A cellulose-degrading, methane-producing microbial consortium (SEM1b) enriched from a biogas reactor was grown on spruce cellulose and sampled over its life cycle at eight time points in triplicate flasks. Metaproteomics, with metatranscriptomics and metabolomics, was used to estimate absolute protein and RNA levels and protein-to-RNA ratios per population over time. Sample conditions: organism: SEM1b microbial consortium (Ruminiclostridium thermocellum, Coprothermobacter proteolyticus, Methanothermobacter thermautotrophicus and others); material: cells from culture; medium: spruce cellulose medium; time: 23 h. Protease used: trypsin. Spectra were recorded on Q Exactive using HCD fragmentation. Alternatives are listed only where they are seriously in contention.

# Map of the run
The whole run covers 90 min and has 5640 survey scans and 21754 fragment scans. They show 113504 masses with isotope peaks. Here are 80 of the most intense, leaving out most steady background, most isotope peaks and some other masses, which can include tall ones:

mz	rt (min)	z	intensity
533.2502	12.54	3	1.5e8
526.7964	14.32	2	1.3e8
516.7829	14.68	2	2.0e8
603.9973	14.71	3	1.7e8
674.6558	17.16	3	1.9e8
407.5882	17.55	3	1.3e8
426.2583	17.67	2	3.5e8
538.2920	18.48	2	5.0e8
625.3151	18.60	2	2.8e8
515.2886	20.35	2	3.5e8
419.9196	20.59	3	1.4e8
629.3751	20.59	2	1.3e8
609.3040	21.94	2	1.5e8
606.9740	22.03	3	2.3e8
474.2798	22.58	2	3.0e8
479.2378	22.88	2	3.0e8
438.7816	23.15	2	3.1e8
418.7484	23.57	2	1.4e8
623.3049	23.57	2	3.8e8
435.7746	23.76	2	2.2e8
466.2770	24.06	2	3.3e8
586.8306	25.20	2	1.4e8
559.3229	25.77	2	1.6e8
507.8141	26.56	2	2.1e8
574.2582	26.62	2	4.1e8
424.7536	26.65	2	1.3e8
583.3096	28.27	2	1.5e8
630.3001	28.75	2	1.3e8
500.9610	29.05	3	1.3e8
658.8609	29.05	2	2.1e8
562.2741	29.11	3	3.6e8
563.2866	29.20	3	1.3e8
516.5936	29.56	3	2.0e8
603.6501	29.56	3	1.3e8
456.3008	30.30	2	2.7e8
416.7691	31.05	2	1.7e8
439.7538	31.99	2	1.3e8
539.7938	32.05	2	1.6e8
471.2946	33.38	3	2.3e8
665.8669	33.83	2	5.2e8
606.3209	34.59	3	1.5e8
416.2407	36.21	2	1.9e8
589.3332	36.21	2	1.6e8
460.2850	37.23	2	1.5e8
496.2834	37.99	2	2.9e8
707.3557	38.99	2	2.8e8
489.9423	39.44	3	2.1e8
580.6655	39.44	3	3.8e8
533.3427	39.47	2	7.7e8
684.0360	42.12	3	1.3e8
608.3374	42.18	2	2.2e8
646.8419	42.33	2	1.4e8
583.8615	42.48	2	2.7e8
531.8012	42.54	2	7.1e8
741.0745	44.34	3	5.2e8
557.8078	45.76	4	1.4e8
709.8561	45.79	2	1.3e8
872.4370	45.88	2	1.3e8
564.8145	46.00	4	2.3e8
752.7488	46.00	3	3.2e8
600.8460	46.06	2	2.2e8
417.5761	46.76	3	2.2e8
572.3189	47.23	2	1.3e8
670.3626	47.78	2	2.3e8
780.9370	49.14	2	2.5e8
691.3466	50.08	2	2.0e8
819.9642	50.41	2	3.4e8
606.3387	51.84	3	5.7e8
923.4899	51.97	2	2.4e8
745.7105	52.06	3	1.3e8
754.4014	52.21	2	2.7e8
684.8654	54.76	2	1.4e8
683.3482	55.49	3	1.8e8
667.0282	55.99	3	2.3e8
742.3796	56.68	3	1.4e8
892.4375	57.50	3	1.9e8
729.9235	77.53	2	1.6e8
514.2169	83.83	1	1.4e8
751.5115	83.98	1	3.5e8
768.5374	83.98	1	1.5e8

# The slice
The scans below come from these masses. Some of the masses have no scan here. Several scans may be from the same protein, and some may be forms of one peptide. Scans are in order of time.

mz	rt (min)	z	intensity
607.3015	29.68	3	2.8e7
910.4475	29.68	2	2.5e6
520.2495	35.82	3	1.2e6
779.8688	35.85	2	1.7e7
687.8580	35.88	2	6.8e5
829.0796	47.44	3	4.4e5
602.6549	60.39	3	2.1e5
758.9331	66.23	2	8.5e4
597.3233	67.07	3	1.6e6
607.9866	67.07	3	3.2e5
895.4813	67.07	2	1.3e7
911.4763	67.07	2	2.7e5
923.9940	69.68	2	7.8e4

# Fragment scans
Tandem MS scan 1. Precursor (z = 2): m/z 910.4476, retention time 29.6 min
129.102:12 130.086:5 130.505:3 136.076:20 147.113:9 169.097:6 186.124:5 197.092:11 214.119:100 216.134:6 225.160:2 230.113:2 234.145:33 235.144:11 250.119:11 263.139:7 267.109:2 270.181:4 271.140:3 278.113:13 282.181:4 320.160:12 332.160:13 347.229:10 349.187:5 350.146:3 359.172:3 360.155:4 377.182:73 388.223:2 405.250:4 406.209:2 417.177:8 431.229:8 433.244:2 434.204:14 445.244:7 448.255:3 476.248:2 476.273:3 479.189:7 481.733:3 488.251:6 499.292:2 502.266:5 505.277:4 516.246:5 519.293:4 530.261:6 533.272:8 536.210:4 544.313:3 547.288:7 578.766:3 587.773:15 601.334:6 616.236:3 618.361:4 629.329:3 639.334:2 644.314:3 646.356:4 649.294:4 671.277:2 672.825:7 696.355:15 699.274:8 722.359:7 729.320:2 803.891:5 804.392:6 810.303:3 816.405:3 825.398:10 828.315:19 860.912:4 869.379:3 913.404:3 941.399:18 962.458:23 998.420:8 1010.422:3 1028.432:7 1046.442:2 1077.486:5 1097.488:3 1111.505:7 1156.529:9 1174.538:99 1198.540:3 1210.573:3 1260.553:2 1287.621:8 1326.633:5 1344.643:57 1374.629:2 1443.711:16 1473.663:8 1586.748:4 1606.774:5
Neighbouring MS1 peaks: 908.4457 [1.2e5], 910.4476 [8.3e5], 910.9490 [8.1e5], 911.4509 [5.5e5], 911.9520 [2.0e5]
Top candidate: VNYVGLPDHEGYEISK
Estimated probability: 99%
Annotation:
147.11 y1
234.15 y2
347.23 y3
476.27 y4
639.33 y5
696.36 y6
825.40 y7
962.46 y8
481.73 y8^2+
1077.49 y9
1174.54 y10
587.77 y10^2+
1287.62 y11
644.31 y11^2+
1443.71 y13
722.36 y13^2+
1606.77 y14
803.89 y14^2+
860.91 y15^2+
214.12 b2
377.18 b3
476.25 b4
533.27 b5
646.36 b6
1473.66 b13
1586.75 b14
129.10 y1-H2O
130.09 y1-NH3
216.13 y2-H2O
1156.53 y10-H2O
578.77 y10-H2O^2+
197.09 b2-NH3
359.17 b3-H2O
360.16 b3-NH3
516.25 b5-NH3
629.33 b6-NH3
186.12 a2
349.19 a3
448.26 a4
505.28 a5
618.36 a6
235.14 int YV-CO
250.12 int NY-CO
263.14 int YV
267.11 int HE
270.18 int VGL
278.11 int NY
320.16 int YVG
350.15 int PDH
433.24 int YVGL
434.20 int NYVG
479.19 int PDHE
536.21 int PDHEG
699.27 int PDHEGY
136.08 imm. Y
804.39 y14^2+ iso1

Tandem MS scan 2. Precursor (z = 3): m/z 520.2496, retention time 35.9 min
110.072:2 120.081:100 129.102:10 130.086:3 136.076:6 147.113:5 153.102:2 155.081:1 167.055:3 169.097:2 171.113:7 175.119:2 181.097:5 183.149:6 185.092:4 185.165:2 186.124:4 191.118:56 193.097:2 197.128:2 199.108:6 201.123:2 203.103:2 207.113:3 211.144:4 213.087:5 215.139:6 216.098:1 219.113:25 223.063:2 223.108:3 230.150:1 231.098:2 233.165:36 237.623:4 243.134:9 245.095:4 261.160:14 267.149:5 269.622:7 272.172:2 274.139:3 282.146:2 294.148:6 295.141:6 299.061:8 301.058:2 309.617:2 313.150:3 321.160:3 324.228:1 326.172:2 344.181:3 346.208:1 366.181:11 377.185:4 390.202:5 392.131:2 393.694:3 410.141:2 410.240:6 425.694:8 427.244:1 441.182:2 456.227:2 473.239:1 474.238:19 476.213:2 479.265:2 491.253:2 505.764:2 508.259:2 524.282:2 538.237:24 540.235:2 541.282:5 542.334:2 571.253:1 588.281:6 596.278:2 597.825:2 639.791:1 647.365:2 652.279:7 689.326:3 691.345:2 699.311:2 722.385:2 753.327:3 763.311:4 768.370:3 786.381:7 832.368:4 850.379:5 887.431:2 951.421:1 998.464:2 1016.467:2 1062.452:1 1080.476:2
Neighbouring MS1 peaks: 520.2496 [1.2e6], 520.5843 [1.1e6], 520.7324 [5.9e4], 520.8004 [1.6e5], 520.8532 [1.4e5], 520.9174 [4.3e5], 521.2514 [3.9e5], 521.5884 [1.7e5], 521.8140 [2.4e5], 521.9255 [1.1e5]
Top candidate: AFFIETPTNPM(ox)M(ox)K
Estimated probability: 99%
Annotation:
147.11 y1
294.15 y2
441.18 y3
538.24 y4
269.62 y4^2+
652.28 y5
753.33 y6
850.38 y7
425.69 y7^2+
951.42 y8
476.21 y8^2+
1080.48 y9
219.11 b2
366.18 b3
479.27 b4
129.10 y1-H2O
130.09 y1-NH3
230.15 y2-CH4SO
377.19 y3-CH4SO
474.24 y4-CH4SO
237.62 y4-CH4SO^2+
689.33 y6-CH4SO
786.38 y7-CH4SO
832.37 y7-H2O
393.69 y7-CH4SO^2+
887.43 y8-CH4SO
1016.47 y9-CH4SO
1062.45 y9-H2O
588.28 y10-H2O^2+
691.35 b6-H2O
191.12 a2
171.11 int TP-CO
181.10 int TP-H2O
199.11 int TP
203.10 int ET-CO
213.09 int ET-H2O
215.14 int IE-CO
216.10 int TN
231.10 int ET
233.17 int FI-CO
243.13 int IE
245.10 int PM(ox)
261.16 int FI
295.14 int PTN-H2O
313.15 int PTN
326.17 int IET-H2O
344.18 int IET
390.20 int FIE
392.13 int PM(ox)M(ox)
491.25 int FIET
120.08 imm. F

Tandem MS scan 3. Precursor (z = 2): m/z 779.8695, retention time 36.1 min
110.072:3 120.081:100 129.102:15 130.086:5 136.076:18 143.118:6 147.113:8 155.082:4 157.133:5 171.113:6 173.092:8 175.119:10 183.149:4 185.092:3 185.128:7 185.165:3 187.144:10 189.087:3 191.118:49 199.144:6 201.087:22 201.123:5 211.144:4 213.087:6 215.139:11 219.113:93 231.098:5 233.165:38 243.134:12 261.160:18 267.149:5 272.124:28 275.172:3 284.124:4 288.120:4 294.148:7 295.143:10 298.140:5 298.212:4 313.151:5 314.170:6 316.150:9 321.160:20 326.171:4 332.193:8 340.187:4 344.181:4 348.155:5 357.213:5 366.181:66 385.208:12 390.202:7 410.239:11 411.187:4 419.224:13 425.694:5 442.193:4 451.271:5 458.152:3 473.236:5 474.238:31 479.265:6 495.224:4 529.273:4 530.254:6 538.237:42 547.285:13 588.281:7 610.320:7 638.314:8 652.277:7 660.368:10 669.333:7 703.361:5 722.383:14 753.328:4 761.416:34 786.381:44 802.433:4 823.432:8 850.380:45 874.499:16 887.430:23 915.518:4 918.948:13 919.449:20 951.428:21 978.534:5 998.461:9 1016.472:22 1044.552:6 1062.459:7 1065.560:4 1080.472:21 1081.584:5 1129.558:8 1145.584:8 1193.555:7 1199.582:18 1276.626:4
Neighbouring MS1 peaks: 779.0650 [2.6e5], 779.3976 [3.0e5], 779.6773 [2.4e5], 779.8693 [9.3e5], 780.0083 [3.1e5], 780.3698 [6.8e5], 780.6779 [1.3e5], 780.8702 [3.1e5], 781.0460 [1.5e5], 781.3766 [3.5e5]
The same neutral mass as scan 2, in a different charge state and at about the same time. Recurring here: that scan's y2, y4, y5, y6, y7, y7^2+, y8 and y9.
Top candidate: AFFIETPTNPM(ox)M(ox)K
Estimated probability: 99%
Annotation:
147.11 y1
294.15 y2
538.24 y4
652.28 y5
753.33 y6
850.38 y7
425.69 y7^2+
951.43 y8
1080.47 y9
1193.56 y10
219.11 b2
366.18 b3
479.27 b4
129.10 y1-H2O
130.09 y1-NH3
474.24 y4-CH4SO
786.38 y7-CH4SO
887.43 y8-CH4SO
1016.47 y9-CH4SO
1062.46 y9-H2O
1129.56 y10-CH4SO
588.28 y10-H2O^2+
1276.63 y11-CH4SO
191.12 a2
451.27 a4
313.15 int PTN
326.17 int IET-H2O
344.18 int IET
390.20 int FIE
120.08 imm. F

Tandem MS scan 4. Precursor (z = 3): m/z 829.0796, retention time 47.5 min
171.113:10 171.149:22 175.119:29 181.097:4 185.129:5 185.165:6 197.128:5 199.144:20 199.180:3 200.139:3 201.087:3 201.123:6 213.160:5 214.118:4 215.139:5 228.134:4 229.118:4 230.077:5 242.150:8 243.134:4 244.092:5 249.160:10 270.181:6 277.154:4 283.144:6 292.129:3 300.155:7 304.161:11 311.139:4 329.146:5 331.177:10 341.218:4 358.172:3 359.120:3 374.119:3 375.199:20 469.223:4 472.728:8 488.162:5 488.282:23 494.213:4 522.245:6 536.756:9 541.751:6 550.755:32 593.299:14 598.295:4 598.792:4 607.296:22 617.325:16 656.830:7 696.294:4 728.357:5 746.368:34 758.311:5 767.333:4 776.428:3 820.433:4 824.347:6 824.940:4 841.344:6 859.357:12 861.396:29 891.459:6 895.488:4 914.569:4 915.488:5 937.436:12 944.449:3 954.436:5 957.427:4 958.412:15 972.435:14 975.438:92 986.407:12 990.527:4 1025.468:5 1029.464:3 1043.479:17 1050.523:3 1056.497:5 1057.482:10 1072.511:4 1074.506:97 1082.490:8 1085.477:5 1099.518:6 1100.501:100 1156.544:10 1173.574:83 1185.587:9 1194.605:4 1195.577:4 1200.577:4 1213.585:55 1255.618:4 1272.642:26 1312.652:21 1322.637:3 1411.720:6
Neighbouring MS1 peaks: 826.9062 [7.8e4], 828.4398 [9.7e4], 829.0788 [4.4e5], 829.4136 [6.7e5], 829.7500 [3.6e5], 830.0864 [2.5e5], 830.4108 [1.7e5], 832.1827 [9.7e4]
Top candidate: YLGGHN(deam)DTLAGLVVVNDEELAER
Estimated probability: 90%
Annotation:
175.12 y1
304.16 y2
375.20 y3
488.28 y4
617.33 y5
746.37 y6
861.40 y7
975.44 y8
1074.51 y9
1173.57 y10
1272.64 y11
277.15 b2
758.31 b7
859.36 b8
972.44 b9
1043.48 b10
522.25 b10^2+
1100.50 b11
550.76 b11^2+
1213.59 b12
607.30 b12^2+
1312.65 b13
656.83 b13^2+
1411.72 b14
358.17 y3-NH3
728.36 y6-H2O
957.43 y8-H2O
958.41 y8-NH3
1056.50 y9-H2O
1057.48 y9-NH3
1156.54 y10-NH3
1255.62 y11-NH3
841.34 b8-H2O
954.44 b9-H2O
1025.47 b10-H2O
1082.49 b11-H2O
541.75 b11-H2O^2+
1195.58 b12-H2O
598.30 b12-H2O^2+
249.16 a2
944.45 a9
1072.51 a11
1185.59 a12
171.11 int LG
171.15 int VV-CO
185.13 int LA
185.17 int LV-CO
197.13 int TL-H2O
199.14 int VV
201.09 int AE
213.16 int LV
214.12 int VN
215.14 int TL
228.13 int LGG
230.08 int ND
242.15 int LAG
243.13 int EL
270.18 int GLV
329.15 int VND
341.22 int AGLV
359.12 int NDE
374.12 int DEE
488.16 int NDEE
598.79 b12-H2O^2+ iso1

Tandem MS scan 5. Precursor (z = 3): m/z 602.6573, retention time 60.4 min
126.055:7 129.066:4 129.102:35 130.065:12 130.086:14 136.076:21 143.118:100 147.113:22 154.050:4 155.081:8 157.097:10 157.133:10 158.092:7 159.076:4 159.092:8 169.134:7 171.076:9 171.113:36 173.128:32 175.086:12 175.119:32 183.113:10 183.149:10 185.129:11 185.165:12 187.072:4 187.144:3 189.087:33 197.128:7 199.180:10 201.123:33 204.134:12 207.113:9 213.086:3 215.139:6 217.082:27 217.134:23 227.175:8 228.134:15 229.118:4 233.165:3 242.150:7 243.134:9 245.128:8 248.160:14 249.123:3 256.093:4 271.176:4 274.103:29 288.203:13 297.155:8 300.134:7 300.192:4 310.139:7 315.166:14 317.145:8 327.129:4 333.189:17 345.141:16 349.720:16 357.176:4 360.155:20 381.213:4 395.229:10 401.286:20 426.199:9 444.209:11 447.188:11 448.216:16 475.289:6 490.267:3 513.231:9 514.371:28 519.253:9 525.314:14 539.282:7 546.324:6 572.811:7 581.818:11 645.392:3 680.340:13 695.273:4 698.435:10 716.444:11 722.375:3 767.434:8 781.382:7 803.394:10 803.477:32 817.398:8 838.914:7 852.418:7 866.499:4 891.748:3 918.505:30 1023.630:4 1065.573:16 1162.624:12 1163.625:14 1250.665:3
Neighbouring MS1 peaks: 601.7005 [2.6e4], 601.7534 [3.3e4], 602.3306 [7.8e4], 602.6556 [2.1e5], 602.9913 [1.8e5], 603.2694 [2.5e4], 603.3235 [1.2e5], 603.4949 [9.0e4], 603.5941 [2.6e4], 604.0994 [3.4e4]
Top candidate: SEGAVLSPFDSW(ox)LILR
Estimated probability: 90%
Annotation:
175.12 y1
288.20 y2
401.29 y3
514.37 y4
716.44 y5
803.48 y6
918.51 y7
1065.57 y8
1162.62 y9
581.82 y9^2+
217.08 b2
274.10 b3
345.14 b4
444.21 b5
158.09 y1-NH3
271.18 y2-NH3
572.81 y9-H2O^2+
256.09 b3-H2O
327.13 b4-H2O
426.20 b5-H2O
539.28 b6-H2O
189.09 a2
317.15 a4
228.13 int GAV
300.19 int VLS
357.18 int EGAV
360.16 int PFD
447.19 int SPFD
159.09 imm. W
1163.63 y9 iso1

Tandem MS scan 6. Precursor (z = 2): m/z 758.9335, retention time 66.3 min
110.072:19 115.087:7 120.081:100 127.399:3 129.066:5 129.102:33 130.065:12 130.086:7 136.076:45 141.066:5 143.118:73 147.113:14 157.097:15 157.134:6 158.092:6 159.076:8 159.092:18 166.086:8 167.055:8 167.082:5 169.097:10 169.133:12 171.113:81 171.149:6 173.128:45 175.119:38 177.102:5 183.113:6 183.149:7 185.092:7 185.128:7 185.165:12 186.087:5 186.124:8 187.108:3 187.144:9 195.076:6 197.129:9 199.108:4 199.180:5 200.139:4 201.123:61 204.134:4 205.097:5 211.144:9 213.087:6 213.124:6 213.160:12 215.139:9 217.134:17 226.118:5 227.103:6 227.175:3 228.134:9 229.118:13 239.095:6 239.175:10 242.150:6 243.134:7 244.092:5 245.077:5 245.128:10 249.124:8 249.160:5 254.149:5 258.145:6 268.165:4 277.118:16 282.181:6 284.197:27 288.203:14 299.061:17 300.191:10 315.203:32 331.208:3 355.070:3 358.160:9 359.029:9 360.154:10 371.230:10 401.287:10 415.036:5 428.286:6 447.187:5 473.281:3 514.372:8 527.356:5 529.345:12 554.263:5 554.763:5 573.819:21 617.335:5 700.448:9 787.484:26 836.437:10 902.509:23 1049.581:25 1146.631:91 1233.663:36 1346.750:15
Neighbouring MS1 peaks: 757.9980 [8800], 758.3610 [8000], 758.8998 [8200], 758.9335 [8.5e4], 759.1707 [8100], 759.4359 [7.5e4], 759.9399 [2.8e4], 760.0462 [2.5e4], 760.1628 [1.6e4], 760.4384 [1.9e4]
Against scan 5, the neutral mass is about 289.10 Da lighter. Shared peaks include that scan's y1, y2, y3 and y4.
Top candidate: AVLSPFDSWLILR
Estimated probability: 99%
Annotation:
175.12 y1
288.20 y2
401.29 y3
514.37 y4
700.45 y5
787.48 y6
902.51 y7
1049.58 y8
1146.63 y9
573.82 y9^2+
1233.66 y10
617.34 y10^2+
1346.75 y11
171.11 b2
284.20 b3
371.23 b4
158.09 y1-NH3
143.12 a2
157.10 int SP-CO
167.08 int SP-H2O
173.13 int LS-CO
183.11 int LS-H2O
185.09 int SP
185.17 int VL-CO
199.18 int LI-CO
201.12 int LS
213.16 int VL
217.13 int PF-CO
227.18 int LI
245.13 int PF
282.18 int VLS-H2O
300.19 int VLS
360.15 int PFD
447.19 int SPFD
120.08 imm. F
159.09 imm. W

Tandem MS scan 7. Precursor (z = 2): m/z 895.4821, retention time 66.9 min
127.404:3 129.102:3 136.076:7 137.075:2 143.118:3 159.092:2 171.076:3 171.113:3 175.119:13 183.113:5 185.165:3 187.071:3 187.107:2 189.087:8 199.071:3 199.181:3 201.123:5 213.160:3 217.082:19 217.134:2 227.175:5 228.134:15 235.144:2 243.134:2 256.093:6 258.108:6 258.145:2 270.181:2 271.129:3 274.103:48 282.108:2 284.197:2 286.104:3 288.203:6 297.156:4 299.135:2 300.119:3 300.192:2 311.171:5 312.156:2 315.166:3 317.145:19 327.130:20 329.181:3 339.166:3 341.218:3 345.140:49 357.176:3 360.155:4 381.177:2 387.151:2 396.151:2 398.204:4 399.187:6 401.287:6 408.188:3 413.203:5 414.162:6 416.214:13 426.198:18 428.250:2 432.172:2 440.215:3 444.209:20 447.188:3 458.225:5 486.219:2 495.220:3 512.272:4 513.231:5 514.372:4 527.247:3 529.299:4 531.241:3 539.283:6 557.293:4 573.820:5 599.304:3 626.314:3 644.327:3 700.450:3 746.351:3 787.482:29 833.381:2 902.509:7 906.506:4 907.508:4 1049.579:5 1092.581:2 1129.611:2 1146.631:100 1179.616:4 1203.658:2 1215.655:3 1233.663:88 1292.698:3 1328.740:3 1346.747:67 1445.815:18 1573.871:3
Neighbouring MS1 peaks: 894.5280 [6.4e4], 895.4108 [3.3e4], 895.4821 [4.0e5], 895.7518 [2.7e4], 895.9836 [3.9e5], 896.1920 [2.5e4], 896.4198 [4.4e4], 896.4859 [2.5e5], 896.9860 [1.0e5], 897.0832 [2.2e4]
Relative to scan 5, this peptide measures about 16.00 Da lighter. Recurring here: scan 5's b2, b3, b4, b5, y1, y2, y3 and y4. Shifted by that mass: scan 5's y5 to 700.45, y6 to 787.48, y7 to 902.51, y8 to 1049.58, y9 to 1146.63.
Top candidate: SEGAVLSPFDSWLILR
Estimated probability: 99%
Annotation:
175.12 y1
288.20 y2
401.29 y3
514.37 y4
700.45 y5
787.48 y6
902.51 y7
1049.58 y8
1146.63 y9
573.82 y9^2+
1233.66 y10
1346.75 y11
1445.82 y12
1573.87 y14
217.08 b2
274.10 b3
345.14 b4
444.21 b5
557.29 b6
644.33 b7
1129.61 y9-NH3
1215.66 y10-H2O
1328.74 y11-H2O
199.07 b2-H2O
256.09 b3-H2O
327.13 b4-H2O
426.20 b5-H2O
539.28 b6-H2O
626.31 b7-H2O
189.09 a2
317.15 a4
416.21 a5
529.30 a6
143.12 int AV-CO
171.11 int AV
183.11 int LS-H2O
185.17 int VL-CO
187.07 int EG
199.18 int LI-CO
201.12 int LS
213.16 int VL
227.18 int LI
228.13 int GAV
258.11 int EGA
284.20 int AVL
300.19 int VLS
341.22 int GAVL
357.18 int EGAV
360.16 int PFD
447.19 int SPFD
746.35 int PFDSWL
159.09 imm. W

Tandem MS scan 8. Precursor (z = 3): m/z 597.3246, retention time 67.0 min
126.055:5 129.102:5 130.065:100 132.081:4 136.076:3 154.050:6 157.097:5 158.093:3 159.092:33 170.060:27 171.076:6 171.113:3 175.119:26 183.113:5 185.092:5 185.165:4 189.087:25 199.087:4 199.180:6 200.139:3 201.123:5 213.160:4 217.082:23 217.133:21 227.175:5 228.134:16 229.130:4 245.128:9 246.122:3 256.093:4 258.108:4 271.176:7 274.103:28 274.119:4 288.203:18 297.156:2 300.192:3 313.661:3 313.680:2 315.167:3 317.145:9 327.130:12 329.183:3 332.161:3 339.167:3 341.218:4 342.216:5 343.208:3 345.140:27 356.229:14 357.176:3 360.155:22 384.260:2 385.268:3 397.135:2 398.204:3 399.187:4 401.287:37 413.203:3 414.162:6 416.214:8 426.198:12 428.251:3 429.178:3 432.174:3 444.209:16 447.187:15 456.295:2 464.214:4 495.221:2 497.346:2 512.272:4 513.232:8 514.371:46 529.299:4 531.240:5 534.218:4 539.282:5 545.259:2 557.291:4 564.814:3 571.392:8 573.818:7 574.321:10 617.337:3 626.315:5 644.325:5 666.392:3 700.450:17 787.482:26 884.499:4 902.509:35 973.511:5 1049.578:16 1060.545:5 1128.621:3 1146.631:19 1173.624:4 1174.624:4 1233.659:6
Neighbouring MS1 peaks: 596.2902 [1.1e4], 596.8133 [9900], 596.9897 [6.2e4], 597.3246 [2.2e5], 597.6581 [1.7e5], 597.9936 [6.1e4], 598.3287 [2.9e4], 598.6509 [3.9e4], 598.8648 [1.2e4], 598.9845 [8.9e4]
The same neutral mass as scan 7, in a different charge state and at about the same time. Shared peaks include scan 7's y4, y5, y6, y7, y8, y9, y9^2+ and y10.
Top candidate: SEGAVLSPFDSWLILR
Estimated probability: 99%
Annotation:
175.12 y1
288.20 y2
401.29 y3
514.37 y4
700.45 y5
787.48 y6
902.51 y7
1049.58 y8
1146.63 y9
573.82 y9^2+
1233.66 y10
617.34 y10^2+
217.08 b2
274.10 b3
345.14 b4
444.21 b5
557.29 b6
644.33 b7
158.09 y1-NH3
271.18 y2-NH3
384.26 y3-NH3
497.35 y4-NH3
342.22 y5-NH3^2+
884.50 y7-H2O
1128.62 y9-H2O
564.81 y9-H2O^2+
256.09 b3-H2O
327.13 b4-H2O
426.20 b5-H2O
539.28 b6-H2O
626.32 b7-H2O
189.09 a2
317.15 a4
416.21 a5
529.30 a6
157.10 int SP-CO
171.11 int AV
183.11 int LS-H2O
185.09 int SP
185.17 int VL-CO
199.18 int LI-CO
201.12 int LS
213.16 int VL
217.13 int PF-CO
227.18 int LI
228.13 int GAV
245.13 int PF
246.12 int SW-CO
258.11 int EGA
274.12 int SW
300.19 int VLS
332.16 int SPF
341.22 int GAVL
357.18 int EGAV
360.16 int PFD
447.19 int SPFD
159.09 imm. W
574.32 y9^2+ iso1

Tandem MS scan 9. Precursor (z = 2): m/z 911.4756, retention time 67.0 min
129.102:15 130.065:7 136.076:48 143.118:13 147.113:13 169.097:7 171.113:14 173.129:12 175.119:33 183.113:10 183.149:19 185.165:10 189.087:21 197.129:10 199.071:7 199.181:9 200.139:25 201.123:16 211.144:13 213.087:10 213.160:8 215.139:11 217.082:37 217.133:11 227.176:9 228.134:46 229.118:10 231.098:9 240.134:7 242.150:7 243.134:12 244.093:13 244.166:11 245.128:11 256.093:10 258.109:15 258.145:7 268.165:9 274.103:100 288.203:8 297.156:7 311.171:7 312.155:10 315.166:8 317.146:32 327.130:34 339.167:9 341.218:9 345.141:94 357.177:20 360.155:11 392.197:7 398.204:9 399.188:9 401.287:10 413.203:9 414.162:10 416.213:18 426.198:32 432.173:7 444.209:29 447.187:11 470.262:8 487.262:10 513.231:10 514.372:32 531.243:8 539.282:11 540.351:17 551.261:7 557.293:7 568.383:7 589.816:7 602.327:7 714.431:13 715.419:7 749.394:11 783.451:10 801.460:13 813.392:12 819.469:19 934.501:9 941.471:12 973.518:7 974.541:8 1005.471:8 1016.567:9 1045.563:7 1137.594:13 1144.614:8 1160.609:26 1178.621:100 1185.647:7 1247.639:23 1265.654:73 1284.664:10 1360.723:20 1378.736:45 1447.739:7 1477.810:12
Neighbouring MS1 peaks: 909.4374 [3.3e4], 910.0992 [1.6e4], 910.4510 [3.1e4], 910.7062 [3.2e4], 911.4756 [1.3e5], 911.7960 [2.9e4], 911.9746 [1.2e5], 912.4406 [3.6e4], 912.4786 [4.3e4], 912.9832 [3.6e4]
Against scan 8, the neutral mass is about 31.98 Da heavier. The peaks in common include that scan's b3, b4, b5, b6, y1, y2, y3 and y4. Moved by the same mass, divided by the ion's charge: scan 8's y6 to 819.47, y7 to 934.50, y9 to 1178.62, y9^2+ to 589.82, y10 to 1265.65.
Top candidate: SEGAVLSPFDSW(diox)LILR
Estimated probability: 90%
Annotation:
175.12 y1
288.20 y2
401.29 y3
514.37 y4
819.47 y6
934.50 y7
1178.62 y9
589.82 y9^2+
1265.65 y10
1378.74 y11
1477.81 y12
217.08 b2
274.10 b3
345.14 b4
444.21 b5
557.29 b6
715.42 y5-NH3
801.46 y6-H2O
1160.61 y9-H2O
1247.64 y10-H2O
1360.72 y11-H2O
199.07 b2-H2O
256.09 b3-H2O
327.13 b4-H2O
426.20 b5-H2O
539.28 b6-H2O
189.09 a2
317.15 a4
416.21 a5
143.12 int AV-CO
171.11 int AV
173.13 int LS-CO
183.11 int LS-H2O
185.17 int VL-CO
199.18 int LI-CO
201.12 int LS
213.16 int VL
217.13 int PF-CO
227.18 int LI
228.13 int GAV
245.13 int PF
258.11 int EGA
341.22 int GAVL
357.18 int EGAV
360.16 int PFD
447.19 int SPFD

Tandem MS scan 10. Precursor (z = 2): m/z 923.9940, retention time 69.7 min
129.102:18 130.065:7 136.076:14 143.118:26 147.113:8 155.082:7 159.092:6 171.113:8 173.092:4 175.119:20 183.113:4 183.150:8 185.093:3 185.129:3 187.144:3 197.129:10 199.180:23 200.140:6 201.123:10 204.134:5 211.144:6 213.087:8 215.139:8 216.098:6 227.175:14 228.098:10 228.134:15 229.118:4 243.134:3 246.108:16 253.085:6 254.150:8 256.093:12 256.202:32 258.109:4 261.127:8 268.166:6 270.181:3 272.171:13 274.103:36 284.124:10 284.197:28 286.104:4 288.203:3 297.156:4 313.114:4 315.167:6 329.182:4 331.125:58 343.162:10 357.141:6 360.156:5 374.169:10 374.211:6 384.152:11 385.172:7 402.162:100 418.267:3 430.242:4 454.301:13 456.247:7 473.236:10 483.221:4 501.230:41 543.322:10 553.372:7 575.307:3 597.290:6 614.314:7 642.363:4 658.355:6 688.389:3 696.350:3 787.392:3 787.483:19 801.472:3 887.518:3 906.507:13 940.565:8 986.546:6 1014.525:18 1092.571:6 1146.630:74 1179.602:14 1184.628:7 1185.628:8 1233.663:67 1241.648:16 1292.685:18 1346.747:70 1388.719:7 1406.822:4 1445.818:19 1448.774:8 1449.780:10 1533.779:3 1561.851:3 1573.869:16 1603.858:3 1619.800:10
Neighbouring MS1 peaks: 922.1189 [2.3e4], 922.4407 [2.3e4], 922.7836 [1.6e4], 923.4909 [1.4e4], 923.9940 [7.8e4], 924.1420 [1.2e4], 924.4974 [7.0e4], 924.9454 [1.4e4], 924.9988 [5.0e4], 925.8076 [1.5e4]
Compared with scan 8, the neutral mass is about 57.02 Da heavier. The peaks in common include that scan's y1, y2, y6, y9 and y10. Moved by the same mass: that scan's b2 to 274.10, b3 to 331.13, b4 to 402.16, b5 to 501.23, b6 to 614.31.
Top candidate: (cam)-SEGAVLSPFDSWLILR
Estimated probability: 60%
Other candidates: SE(cam)GAVLSPFDSWLILR [10%]
Annotation, taking the likeliest candidate:
175.12 y1
288.20 y2
787.48 y6
1146.63 y9
1233.66 y10
1346.75 y11
1445.82 y12
1573.87 y14
274.10 b2
331.13 b3
402.16 b4
501.23 b5
614.31 b6
256.09 b2-H2O
313.11 b3-H2O
384.15 b4-H2O
483.22 b5-H2O
246.11 a2
374.17 a4
473.24 a5
143.12 int AV-CO
171.11 int AV
183.11 int LS-H2O
185.09 int SP
199.18 int LI-CO
201.12 int LS
227.18 int LI
228.13 int GAV
258.11 int EGA
284.20 int AVL
360.16 int PFD
159.09 imm. W

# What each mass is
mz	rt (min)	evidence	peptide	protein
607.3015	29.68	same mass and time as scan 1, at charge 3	VNYVGLPDHEGYEISK	Cys/Met metabolism pyridoxal-phosphate-dependent protein (A3DJ69)
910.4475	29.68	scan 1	VNYVGLPDHEGYEISK	Cys/Met metabolism pyridoxal-phosphate-dependent protein (A3DJ69)
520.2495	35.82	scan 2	AFFIETPTNPM(ox)M(ox)K	Cys/Met metabolism pyridoxal-phosphate-dependent protein (A3DJ69)
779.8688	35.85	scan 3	AFFIETPTNPM(ox)M(ox)K	Cys/Met metabolism pyridoxal-phosphate-dependent protein (A3DJ69)
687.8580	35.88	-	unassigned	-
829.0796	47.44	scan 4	YLGGHN(deam)DTLAGLVVVNDEELAER	Cys/Met metabolism pyridoxal-phosphate-dependent protein (A3DJ69)
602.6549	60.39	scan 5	SEGAVLSPFDSW(ox)LILR	Cys/Met metabolism pyridoxal-phosphate-dependent protein (A3DJ69)
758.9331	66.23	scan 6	AVLSPFDSWLILR	Cys/Met metabolism pyridoxal-phosphate-dependent protein (A3DJ69)
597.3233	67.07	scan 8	SEGAVLSPFDSWLILR	Cys/Met metabolism pyridoxal-phosphate-dependent protein (A3DJ69)
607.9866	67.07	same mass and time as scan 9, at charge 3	SEGAVLSPFDSW(diox)LILR	Cys/Met metabolism pyridoxal-phosphate-dependent protein (A3DJ69)
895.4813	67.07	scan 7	SEGAVLSPFDSWLILR	Cys/Met metabolism pyridoxal-phosphate-dependent protein (A3DJ69)
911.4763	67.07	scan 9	SEGAVLSPFDSW(diox)LILR	Cys/Met metabolism pyridoxal-phosphate-dependent protein (A3DJ69)
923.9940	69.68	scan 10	(cam)-SEGAVLSPFDSWLILR (uncertain)	Cys/Met metabolism pyridoxal-phosphate-dependent protein (A3DJ69), if the peptide is right

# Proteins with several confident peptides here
- Scans 1, 2, 3, 4, 5, 6, 7, 8 and 9: 5 peptides of Cys/Met metabolism pyridoxal-phosphate-dependent protein (Cthe_2799, A3DJ69, Acetivibrio thermocellus). These scans cover residues 146-158, 205-227, 234-249 and 281-296 of its 386 residues. Scan 10 may belong here too.